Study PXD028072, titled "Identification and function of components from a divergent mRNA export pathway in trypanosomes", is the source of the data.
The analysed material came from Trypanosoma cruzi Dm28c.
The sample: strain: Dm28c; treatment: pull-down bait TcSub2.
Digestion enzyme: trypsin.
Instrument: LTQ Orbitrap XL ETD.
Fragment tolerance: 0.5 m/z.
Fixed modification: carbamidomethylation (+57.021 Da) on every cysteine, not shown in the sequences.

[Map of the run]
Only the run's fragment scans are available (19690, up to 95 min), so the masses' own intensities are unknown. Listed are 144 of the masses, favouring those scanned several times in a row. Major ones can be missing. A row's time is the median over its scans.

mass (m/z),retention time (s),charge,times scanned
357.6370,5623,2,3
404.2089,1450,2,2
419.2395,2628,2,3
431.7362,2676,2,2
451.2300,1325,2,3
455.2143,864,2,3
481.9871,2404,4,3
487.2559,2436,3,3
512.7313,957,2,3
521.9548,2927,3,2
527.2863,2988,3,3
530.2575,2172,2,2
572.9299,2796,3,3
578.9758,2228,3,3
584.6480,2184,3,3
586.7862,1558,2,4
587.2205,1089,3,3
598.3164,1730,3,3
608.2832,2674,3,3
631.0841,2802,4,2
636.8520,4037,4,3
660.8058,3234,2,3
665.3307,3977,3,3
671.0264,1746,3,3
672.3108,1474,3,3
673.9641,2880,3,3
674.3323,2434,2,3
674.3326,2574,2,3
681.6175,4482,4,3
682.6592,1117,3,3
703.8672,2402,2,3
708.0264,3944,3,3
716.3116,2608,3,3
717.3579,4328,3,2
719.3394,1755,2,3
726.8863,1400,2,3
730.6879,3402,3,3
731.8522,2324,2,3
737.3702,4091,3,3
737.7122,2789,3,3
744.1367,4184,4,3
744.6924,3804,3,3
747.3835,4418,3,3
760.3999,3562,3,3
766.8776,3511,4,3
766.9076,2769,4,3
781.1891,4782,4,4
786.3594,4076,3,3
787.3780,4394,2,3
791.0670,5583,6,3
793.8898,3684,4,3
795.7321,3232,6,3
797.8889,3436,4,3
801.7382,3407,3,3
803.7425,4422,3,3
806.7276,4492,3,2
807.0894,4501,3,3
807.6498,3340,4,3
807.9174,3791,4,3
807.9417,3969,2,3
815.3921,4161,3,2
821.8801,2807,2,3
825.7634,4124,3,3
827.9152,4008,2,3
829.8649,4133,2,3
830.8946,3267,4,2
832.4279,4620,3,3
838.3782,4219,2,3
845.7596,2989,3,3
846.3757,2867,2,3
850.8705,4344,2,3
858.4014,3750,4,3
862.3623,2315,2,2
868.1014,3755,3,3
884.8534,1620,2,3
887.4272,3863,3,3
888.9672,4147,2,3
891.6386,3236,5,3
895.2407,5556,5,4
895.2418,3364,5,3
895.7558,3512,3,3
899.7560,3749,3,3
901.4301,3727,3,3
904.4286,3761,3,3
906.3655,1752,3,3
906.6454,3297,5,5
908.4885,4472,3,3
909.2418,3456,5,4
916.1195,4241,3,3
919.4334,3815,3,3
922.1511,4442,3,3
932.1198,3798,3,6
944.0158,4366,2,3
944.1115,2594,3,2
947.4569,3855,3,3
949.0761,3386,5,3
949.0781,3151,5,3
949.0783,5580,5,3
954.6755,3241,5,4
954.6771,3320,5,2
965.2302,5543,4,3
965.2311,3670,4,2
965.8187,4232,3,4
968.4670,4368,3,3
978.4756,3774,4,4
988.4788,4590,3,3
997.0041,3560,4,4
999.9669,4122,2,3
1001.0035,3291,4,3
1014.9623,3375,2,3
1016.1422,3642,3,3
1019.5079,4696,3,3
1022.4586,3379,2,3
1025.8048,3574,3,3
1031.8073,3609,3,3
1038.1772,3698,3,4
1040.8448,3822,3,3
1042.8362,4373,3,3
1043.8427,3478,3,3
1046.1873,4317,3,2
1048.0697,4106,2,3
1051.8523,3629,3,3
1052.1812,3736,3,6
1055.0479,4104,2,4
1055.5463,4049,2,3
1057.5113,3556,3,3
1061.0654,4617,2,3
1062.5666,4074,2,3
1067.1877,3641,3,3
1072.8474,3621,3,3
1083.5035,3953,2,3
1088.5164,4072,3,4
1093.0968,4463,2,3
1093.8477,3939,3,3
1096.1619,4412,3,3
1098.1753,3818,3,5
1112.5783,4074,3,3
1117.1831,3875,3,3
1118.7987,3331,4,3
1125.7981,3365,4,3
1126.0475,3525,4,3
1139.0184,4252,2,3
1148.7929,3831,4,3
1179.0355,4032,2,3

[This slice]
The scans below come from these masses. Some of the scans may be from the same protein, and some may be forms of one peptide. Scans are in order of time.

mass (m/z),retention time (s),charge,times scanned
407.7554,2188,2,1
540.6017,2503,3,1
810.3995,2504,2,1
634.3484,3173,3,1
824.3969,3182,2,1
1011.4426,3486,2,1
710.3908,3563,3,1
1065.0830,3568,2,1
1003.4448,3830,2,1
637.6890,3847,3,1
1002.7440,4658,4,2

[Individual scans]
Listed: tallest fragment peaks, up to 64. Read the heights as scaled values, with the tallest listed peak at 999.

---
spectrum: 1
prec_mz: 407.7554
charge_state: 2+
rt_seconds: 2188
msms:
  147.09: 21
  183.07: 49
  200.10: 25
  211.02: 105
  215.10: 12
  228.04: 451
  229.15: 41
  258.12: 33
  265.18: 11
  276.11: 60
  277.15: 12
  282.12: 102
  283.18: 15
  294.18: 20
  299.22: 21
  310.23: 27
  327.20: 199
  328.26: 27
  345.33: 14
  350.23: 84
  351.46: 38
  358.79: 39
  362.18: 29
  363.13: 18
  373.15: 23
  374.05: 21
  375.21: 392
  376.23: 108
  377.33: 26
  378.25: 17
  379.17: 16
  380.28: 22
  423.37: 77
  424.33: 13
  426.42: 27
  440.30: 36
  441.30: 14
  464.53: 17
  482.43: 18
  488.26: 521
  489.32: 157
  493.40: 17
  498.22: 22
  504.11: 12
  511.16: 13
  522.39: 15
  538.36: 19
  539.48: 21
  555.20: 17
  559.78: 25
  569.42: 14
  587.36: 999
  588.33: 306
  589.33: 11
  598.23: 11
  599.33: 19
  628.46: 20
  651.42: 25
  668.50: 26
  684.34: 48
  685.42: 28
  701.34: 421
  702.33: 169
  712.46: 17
Sequence: INVIVEK (95%)
From: RRM domain-containing protein (TCDM_04393, V5BL51)
Peak assignments: 147.09 [y1]; 276.11 [y2]; 375.21 [y3]; 488.26 [y4]; 587.36 [y5]; 294.18 [y5(2+)]; 701.34 [y6]; 228.04 [b2]; 327.20 [b3]; 440.30 [b4]; 668.50 [b6]; 258.12 [y2-H2O]; 684.34 [y6-NH3]; 211.02 [b2-NH3]; 310.23 [b3-NH3]; 651.42 [b6-NH3]; 200.10 [a2]; 299.22 [a3]; 376.23 [y3 iso1]; 441.30 [b4 iso1]; 489.32 [y4 iso1]; 588.33 [y5 iso1]; 685.42 [y6-NH3 iso1]; 702.33 [y6 iso1]

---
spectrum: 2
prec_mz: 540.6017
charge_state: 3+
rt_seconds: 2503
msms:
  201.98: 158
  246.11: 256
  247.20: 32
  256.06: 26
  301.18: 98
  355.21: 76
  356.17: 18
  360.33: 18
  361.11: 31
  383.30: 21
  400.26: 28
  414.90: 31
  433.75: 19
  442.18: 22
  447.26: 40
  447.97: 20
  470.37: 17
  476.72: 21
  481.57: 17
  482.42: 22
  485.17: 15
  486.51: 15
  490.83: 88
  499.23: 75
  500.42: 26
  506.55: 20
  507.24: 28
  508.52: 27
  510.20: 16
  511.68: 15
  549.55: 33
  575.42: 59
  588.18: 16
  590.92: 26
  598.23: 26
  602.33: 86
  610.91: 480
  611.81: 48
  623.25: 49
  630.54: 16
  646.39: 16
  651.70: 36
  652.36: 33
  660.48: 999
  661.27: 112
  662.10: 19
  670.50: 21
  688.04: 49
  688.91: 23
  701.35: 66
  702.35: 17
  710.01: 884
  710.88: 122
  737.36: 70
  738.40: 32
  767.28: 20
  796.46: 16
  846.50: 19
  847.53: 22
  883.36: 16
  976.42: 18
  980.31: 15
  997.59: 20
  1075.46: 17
Sequence: SNVVAHFQNVYDAR (99%)
From: RRM domain-containing protein (TCDM_04393, V5BL51)
Peak assignments: 246.11 [y2]; 361.11 [y3]; 623.25 [y5]; 575.42 [y9(2+)]; 610.91 [y10(2+)]; 660.48 [y11(2+)]; 710.01 [y12(2+)]; 201.98 [b2]; 301.18 [b3]; 400.26 [b4]; 883.36 [b8]; 442.18 [b8(2+)]; 499.23 [b9(2+)]

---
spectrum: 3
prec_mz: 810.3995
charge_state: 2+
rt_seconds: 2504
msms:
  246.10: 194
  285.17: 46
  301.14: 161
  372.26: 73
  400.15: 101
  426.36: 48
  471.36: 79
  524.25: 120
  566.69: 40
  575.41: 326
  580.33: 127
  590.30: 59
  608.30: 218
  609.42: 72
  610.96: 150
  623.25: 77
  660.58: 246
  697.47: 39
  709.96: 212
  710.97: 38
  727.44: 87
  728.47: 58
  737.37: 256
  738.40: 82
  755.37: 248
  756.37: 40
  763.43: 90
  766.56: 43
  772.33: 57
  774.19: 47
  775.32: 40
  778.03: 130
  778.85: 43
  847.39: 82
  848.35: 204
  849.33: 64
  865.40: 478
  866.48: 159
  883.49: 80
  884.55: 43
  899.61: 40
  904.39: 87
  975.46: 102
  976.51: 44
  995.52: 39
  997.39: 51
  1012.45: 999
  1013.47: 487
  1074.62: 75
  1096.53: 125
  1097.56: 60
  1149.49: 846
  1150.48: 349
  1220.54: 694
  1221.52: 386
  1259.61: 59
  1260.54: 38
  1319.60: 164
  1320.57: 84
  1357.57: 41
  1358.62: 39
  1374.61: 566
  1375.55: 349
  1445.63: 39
The same neutral mass as scan 2, in a different charge state and at about the same time. Shared peaks include scan 2's b4, b8, y2, y5, y9(2+), y10(2+), y11(2+) and y12(2+).
Sequence: SNVVAHFQNVYDAR (99%)
From: RRM domain-containing protein (TCDM_04393, V5BL51)
Peak assignments: 246.10 [y2]; 524.25 [y4]; 623.25 [y5]; 737.37 [y6]; 865.40 [y7]; 1012.45 [y8]; 1149.49 [y9]; 575.41 [y9(2+)]; 1220.54 [y10]; 610.96 [y10(2+)]; 1319.60 [y11]; 660.58 [y11(2+)]; 709.96 [y12(2+)]; 301.14 [b3]; 400.15 [b4]; 471.36 [b5]; 608.30 [b6]; 755.37 [b7]; 883.49 [b8]; 997.39 [b9]; 1096.53 [b10]; 1259.61 [b11]; 1374.61 [b12]; 1445.63 [b13]; 847.39 [y7-H2O]; 848.35 [y7-NH3]; 995.52 [y8-NH3]; 590.30 [b6-H2O]; 1357.57 [b12-NH3]; 372.26 [a4]; 580.33 [a6]; 609.42 [b6 iso1]; 738.40 [y6 iso1]; 756.37 [b7 iso1]; 849.33 [y7-NH3 iso1]; 866.48 [y7 iso1]; 884.55 [b8 iso1]; 1013.47 [y8 iso1]; 1097.56 [b10 iso1]; 1150.48 [y9 iso1]; 1221.52 [y10 iso1]; 1260.54 [b11 iso1]; 1320.57 [y11 iso1]; 1358.62 [b12-NH3 iso1]; 1375.55 [b12 iso1]

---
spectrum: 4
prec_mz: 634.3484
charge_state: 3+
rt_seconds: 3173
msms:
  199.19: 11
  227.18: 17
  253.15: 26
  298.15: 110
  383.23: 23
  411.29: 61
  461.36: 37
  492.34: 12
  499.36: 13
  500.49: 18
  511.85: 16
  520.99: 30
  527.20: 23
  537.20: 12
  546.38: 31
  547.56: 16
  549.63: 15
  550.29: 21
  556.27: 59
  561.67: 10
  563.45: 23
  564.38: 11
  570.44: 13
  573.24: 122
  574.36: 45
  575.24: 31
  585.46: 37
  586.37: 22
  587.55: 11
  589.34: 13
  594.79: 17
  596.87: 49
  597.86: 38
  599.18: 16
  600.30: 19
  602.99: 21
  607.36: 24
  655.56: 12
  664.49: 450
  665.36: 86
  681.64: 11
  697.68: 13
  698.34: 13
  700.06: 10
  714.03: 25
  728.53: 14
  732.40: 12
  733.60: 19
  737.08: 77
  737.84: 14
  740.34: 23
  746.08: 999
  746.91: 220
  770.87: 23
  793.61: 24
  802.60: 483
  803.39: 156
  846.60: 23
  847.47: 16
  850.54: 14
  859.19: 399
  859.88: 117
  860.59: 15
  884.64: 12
Sequence: ALLIYGTAVSTAIAPHM(+15.99)R (99%)
From: RRM domain-containing protein (TCDM_04393, V5BL51)
Peak assignments: 556.27 [y4]; 740.34 [y6]; 585.46 [y11(2+)]; 664.49 [y13(2+)]; 746.08 [y14(2+)]; 802.60 [y15(2+)]; 859.19 [y16(2+)]; 573.24 [y16(3+)]; 298.15 [b3]; 411.29 [b4]; 574.36 [b5]

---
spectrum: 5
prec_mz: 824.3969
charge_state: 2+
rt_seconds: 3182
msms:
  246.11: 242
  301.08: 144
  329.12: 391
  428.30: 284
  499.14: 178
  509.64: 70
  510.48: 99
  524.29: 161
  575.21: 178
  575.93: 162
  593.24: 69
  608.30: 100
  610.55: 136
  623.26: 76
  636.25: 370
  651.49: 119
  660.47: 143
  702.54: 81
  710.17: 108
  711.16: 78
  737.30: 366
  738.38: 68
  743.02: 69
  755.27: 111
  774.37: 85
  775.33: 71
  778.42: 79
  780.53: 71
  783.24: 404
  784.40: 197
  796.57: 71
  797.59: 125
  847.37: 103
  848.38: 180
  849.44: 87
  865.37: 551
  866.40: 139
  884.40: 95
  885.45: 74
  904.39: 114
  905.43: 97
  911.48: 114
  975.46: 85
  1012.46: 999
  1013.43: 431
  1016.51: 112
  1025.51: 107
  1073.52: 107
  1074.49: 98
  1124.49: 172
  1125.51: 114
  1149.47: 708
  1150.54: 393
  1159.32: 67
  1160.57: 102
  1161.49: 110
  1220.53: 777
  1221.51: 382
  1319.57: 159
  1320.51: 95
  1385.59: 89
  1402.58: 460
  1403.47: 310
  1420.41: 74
Relative to scan 3, the neutral mass is about 27.99 Da heavier. Shared peaks include scan 3's y6, y7, y8, y9, y9(2+), y10, y11 and y11(2+). Shifted by that mass: scan 3's b3 to 329.12, b4 to 428.30, b5 to 499.14, b6 to 636.25, b7 to 783.24.
Sequence: (+27.99)-SNVVAHFQNVYDAR (65%); else S(+27.99)NVVAHFQNVYDAR (20%)
Positional isomers that this scan does not fully resolve.
From: RRM domain-containing protein (TCDM_04393, V5BL51)
Peak assignments (first sequence): 246.11 [y2]; 524.29 [y4]; 623.26 [y5]; 737.30 [y6]; 865.37 [y7]; 1012.46 [y8]; 1149.47 [y9]; 575.21 [y9(2+)]; 1220.53 [y10]; 1319.57 [y11]; 660.47 [y11(2+)]; 329.12 [b3]; 428.30 [b4]; 499.14 [b5]; 636.25 [b6]; 783.24 [b7]; 911.48 [b8]; 1025.51 [b9]; 1124.49 [b10]; 1402.58 [b12]; 847.37 [y7-H2O]; 848.38 [y7-NH3]; 1385.59 [b12-NH3]; 301.08 [a3]; 608.30 [a6]; 738.38 [y6 iso1]; 784.40 [b7 iso1]; 849.44 [y7-NH3 iso1]; 866.40 [y7 iso1]; 1013.43 [y8 iso1]; 1125.51 [b10 iso1]; 1150.54 [y9 iso1]; 1221.51 [y10 iso1]; 1320.51 [y11 iso1]; 1403.47 [b12 iso1]

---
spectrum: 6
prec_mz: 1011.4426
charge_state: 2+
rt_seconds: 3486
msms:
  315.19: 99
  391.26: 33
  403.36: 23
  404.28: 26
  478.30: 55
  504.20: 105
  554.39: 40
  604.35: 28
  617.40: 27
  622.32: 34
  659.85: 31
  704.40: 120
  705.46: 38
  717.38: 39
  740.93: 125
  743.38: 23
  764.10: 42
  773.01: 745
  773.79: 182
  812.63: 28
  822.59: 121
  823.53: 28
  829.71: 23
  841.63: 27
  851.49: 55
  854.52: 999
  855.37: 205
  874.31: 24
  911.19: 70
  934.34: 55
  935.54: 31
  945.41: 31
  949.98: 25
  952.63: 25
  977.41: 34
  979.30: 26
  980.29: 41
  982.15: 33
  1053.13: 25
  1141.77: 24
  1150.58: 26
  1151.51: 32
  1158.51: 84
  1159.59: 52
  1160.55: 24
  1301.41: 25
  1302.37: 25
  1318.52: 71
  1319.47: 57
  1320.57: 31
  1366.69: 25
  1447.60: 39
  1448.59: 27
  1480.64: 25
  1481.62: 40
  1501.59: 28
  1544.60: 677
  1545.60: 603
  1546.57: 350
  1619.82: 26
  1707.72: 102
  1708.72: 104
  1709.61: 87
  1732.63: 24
Sequence: NSIYPECCFM(+15.99)SLTLDR (99%)
From: RRM domain-containing protein (TCDM_04393, V5BL51)
Peak assignments: 403.36 [y3]; 504.20 [y4]; 617.40 [y5]; 851.49 [y7]; 1158.51 [y9]; 1447.60 [y11]; 1544.60 [y12]; 773.01 [y12(2+)]; 1707.72 [y13]; 854.52 [y13(2+)]; 315.19 [b3]; 478.30 [b4]; 1619.82 [b13]; 1732.63 [b14]; 1501.59 [b12-NH3]; 704.40 [y6 or b6]; 1159.59 [y9 iso1]; 1448.59 [y11 iso1]; 1545.60 [y12 iso1]; 1708.72 [y13 iso1]

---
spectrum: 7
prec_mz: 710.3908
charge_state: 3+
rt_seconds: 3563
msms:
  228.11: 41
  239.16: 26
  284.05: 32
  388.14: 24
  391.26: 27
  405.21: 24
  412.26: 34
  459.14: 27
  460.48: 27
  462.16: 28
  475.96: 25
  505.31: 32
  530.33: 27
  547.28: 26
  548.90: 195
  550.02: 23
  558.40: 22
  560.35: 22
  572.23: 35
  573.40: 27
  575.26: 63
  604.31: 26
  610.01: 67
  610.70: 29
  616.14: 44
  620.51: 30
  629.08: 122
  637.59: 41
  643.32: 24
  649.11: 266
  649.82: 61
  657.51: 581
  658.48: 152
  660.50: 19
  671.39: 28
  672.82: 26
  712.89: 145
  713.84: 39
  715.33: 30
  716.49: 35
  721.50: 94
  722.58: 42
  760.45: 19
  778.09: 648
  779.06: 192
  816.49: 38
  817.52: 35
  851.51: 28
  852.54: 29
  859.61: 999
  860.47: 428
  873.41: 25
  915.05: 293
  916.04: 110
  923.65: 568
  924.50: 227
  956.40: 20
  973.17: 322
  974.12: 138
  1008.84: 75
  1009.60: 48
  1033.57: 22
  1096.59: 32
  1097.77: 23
Sequence: LAVQYLQGCPFHGATLLLK (99%)
From: RRM domain-containing protein (TCDM_04393, V5BL51)
Peak assignments: 715.33 [y7]; 852.54 [y8]; 1096.59 [y10]; 548.90 [y10(2+)]; 629.08 [y11(2+)]; 657.51 [y12(2+)]; 721.50 [y13(2+)]; 778.09 [y14(2+)]; 859.61 [y15(2+)]; 923.65 [y16(2+)]; 973.17 [y17(2+)]; 284.05 [b3]; 412.26 [b4]; 575.26 [b5]; 816.49 [b7]; 873.41 [b8]; 1033.57 [b9]; 671.39 [b6-NH3]; 649.11 [y17(3+) or y12-NH3(2+)]; 1097.77 [y10 iso1]

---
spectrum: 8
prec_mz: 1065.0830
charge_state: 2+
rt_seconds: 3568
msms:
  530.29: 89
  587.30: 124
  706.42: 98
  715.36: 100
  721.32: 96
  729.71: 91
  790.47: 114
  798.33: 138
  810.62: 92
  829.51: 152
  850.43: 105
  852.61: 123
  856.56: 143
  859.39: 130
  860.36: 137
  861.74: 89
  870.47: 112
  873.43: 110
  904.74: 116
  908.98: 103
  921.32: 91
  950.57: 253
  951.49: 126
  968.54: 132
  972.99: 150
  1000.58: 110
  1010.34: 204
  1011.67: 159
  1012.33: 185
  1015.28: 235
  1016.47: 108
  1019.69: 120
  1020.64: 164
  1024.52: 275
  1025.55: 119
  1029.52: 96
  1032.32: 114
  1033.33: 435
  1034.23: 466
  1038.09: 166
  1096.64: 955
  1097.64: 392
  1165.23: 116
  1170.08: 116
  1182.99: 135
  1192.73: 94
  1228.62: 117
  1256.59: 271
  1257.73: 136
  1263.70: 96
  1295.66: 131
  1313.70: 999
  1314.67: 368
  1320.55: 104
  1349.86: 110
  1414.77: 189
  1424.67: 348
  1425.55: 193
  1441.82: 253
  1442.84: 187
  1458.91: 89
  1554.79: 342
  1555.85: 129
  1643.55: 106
The same neutral mass as scan 7, in a different charge state and at about the same time. Shared peaks include scan 7's b8, b9, y7, y8, y10 and y17(2+).
Sequence: LAVQYLQGCPFHGATLLLK (99%)
From: RRM domain-containing protein (TCDM_04393, V5BL51)
Peak assignments: 587.30 [y5]; 715.36 [y7]; 852.61 [y8]; 1096.64 [y10]; 1256.59 [y11]; 1313.70 [y12]; 1441.82 [y13]; 1554.79 [y14]; 972.99 [y17(2+)]; 873.43 [b8]; 1033.33 [b9]; 1414.77 [b12]; 1295.66 [y12-H2O]; 798.33 [b7-H2O]; 856.56 [b8-NH3]; 1097.64 [y10 iso1]; 1257.73 [y11 iso1]; 1314.67 [y12 iso1]; 1442.84 [y13 iso1]; 1555.85 [y14 iso1]

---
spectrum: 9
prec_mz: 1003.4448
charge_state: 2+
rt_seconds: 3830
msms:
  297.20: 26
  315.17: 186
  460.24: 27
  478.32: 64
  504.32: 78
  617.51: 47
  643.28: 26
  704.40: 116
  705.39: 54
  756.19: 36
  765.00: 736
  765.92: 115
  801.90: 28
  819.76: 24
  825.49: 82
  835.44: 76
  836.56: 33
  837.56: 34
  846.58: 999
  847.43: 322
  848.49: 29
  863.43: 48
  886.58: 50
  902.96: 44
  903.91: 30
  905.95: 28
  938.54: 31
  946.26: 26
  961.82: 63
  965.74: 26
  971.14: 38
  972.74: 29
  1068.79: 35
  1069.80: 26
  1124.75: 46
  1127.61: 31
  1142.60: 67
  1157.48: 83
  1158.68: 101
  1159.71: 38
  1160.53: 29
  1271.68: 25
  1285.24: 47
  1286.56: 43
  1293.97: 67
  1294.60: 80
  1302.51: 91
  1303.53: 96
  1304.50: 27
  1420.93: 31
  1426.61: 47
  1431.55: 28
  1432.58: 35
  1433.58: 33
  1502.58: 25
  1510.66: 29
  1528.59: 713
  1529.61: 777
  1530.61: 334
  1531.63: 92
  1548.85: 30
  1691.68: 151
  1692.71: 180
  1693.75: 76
Against scan 6, the neutral mass is about 16.00 Da lighter. Shared peaks include scan 6's b3, b4 and y4. Shifted by that mass, divided by the ion's charge: scan 6's y7 to 835.44, y9 to 1142.60, y11 to 1431.55, y12 to 1528.59, y12(2+) to 765.00.
Sequence: NSIYPECCFMSLTLDR (99%)
From: RRM domain-containing protein (TCDM_04393, V5BL51)
Peak assignments: 504.32 [y4]; 835.44 [y7]; 1142.60 [y9]; 1431.55 [y11]; 1528.59 [y12]; 765.00 [y12(2+)]; 1691.68 [y13]; 846.58 [y13(2+)]; 902.96 [y14(2+)]; 315.17 [b3]; 478.32 [b4]; 1502.58 [b12]; 1510.66 [y12-H2O]; 297.20 [b3-H2O]; 460.24 [b4-H2O]; 704.40 [y6 or b6]; 1302.51 [b10 or y10]; 836.56 [y7 iso1]; 1529.61 [y12 iso1]; 1692.71 [y13 iso1]

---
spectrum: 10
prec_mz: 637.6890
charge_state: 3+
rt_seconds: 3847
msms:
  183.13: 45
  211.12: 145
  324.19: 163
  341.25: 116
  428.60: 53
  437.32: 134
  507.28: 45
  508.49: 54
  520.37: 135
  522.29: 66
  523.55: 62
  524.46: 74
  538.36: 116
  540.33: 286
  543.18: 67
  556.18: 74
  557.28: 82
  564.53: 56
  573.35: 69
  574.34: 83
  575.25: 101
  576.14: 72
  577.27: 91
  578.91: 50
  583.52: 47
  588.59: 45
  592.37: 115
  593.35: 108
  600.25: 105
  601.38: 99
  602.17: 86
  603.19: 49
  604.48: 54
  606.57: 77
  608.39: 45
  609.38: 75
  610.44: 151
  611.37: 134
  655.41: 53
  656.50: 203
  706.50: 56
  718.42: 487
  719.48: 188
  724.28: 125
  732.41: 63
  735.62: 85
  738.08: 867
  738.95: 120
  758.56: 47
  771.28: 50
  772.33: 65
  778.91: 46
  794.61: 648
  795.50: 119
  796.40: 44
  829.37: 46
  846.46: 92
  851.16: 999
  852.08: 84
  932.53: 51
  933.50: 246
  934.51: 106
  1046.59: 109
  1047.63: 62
Sequence: (+26.02)-ALLIYGTAVSTAIAPHMR (80%)
From: RRM domain-containing protein (TCDM_04393, V5BL51), if the peptide is right
Peak assignments: 540.33 [y4]; 724.28 [y6]; 577.27 [y11(2+)]; 656.50 [y13(2+)]; 738.08 [y14(2+)]; 794.61 [y15(2+)]; 851.16 [y16(2+)]; 211.12 [b2]; 324.19 [b3]; 437.32 [b4]; 600.25 [b5]; 758.56 [b7]; 829.37 [b8]; 508.49 [b10(2+)]; 522.29 [y4-H2O]; 183.13 [a2]

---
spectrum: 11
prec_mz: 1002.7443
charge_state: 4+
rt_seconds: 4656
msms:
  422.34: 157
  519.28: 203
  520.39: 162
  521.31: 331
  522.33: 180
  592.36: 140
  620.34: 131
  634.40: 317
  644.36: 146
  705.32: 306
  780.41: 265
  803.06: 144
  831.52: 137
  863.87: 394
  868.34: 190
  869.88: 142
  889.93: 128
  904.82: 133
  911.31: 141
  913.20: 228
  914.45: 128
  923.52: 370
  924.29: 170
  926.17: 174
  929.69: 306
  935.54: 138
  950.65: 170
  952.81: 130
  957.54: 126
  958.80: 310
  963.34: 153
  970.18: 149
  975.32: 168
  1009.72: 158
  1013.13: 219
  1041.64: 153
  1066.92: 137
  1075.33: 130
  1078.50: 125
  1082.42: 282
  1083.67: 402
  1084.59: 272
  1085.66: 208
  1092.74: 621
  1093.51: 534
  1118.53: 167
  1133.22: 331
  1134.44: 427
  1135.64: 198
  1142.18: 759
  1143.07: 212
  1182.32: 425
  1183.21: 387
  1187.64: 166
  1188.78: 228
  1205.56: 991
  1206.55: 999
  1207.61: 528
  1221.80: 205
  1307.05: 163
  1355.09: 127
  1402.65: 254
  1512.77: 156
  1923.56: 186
Sequence: EILTQVFGM(+15.99)VAPPLNVVCGPSGPTTTGWVDYADATTAR (90%)
From: RRM domain-containing protein (TCDM_04393, V5BL51)
Peak assignments: 519.28 [y5]; 634.40 [y6]; 705.32 [y7]; 868.34 [y8]; 1082.42 [y10]; 935.54 [y18(2+)]; 1092.74 [y21(2+)]; 1402.65 [y27(2+)]; 831.52 [b7]; 1134.44 [b10]; 1205.56 [b11]; 1512.77 [b14]; 1187.64 [b11-H2O]; 863.87 [y16(2+) or b16(2+)]; 1133.22 [b22-H2O(2+) or y22-H2O(2+)]; 1142.18 [b22(2+) or y22(2+)]; 1135.64 [b10 iso1]

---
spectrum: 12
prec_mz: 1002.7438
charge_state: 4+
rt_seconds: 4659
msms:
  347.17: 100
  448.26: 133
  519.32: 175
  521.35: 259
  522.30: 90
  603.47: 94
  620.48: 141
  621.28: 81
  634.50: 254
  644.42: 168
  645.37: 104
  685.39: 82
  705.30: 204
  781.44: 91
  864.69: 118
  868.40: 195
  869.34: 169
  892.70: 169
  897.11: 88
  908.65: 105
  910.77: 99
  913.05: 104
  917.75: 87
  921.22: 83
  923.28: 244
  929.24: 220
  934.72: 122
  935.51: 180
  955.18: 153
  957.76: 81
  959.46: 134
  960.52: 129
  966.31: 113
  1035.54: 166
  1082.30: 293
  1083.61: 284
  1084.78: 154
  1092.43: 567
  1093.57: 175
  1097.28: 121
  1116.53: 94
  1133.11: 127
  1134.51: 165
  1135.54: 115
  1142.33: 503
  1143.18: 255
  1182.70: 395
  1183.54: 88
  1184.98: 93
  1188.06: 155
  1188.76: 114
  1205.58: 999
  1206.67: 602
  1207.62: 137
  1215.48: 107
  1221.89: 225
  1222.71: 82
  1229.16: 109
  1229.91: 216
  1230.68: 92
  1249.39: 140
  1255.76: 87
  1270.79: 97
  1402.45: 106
The same precursor as scan 11 and at about the same time. Shared peaks include scan 11's b10, b11, y5, y7, y8, y18(2+), y21(2+) and y27(2+).
Sequence: EILTQVFGM(+15.99)VAPPLNVVCGPSGPTTTGWVDYADATTAR (90%)
From: RRM domain-containing protein (TCDM_04393, V5BL51)
Peak assignments: 347.17 [y3]; 448.26 [y4]; 519.32 [y5]; 705.30 [y7]; 868.40 [y8]; 935.51 [y18(2+)]; 1092.43 [y21(2+)]; 1402.45 [y27(2+)]; 1035.54 [b9]; 1134.51 [b10]; 1205.58 [b11]; 1182.70 [y23-H2O(2+)]; 1116.53 [b10-H2O]; 1133.11 [b22-H2O(2+) or y22-H2O(2+)]; 1142.33 [b22(2+) or y22(2+)]; 1135.54 [b10 iso1]; 1206.67 [b11 iso1]

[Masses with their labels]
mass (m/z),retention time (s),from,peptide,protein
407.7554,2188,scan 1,INVIVEK,RRM domain-containing protein (V5BL51)
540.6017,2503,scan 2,SNVVAHFQNVYDAR,RRM domain-containing protein (V5BL51)
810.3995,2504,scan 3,SNVVAHFQNVYDAR,RRM domain-containing protein (V5BL51)
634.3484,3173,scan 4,ALLIYGTAVSTAIAPHM(+15.99)R,RRM domain-containing protein (V5BL51)
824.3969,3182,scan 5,(+27.99)-SNVVAHFQNVYDAR (site uncertain),RRM domain-containing protein (V5BL51)
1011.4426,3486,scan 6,NSIYPECCFM(+15.99)SLTLDR,RRM domain-containing protein (V5BL51)
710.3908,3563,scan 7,LAVQYLQGCPFHGATLLLK,RRM domain-containing protein (V5BL51)
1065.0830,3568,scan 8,LAVQYLQGCPFHGATLLLK,RRM domain-containing protein (V5BL51)
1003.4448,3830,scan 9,NSIYPECCFMSLTLDR,RRM domain-containing protein (V5BL51)
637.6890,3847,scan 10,(+26.02)-ALLIYGTAVSTAIAPHMR (uncertain),"RRM domain-containing protein (V5BL51), if the peptide is right"
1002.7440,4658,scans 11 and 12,EILTQVFGM(+15.99)VAPPLNVVCGPSGPTTTGWVDYADATTAR,RRM domain-containing protein (V5BL51)

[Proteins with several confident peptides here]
- Scans 1, 2, 3, 4, 5, 6, 7, 8, 9, 11 and 12: 6 peptides of RRM domain-containing protein (TCDM_04393, V5BL51). These scans cover residues 21-38, 92-98, 106-143, 152-167 and 302-334 of its 490 residues. Scan 10 may belong here too.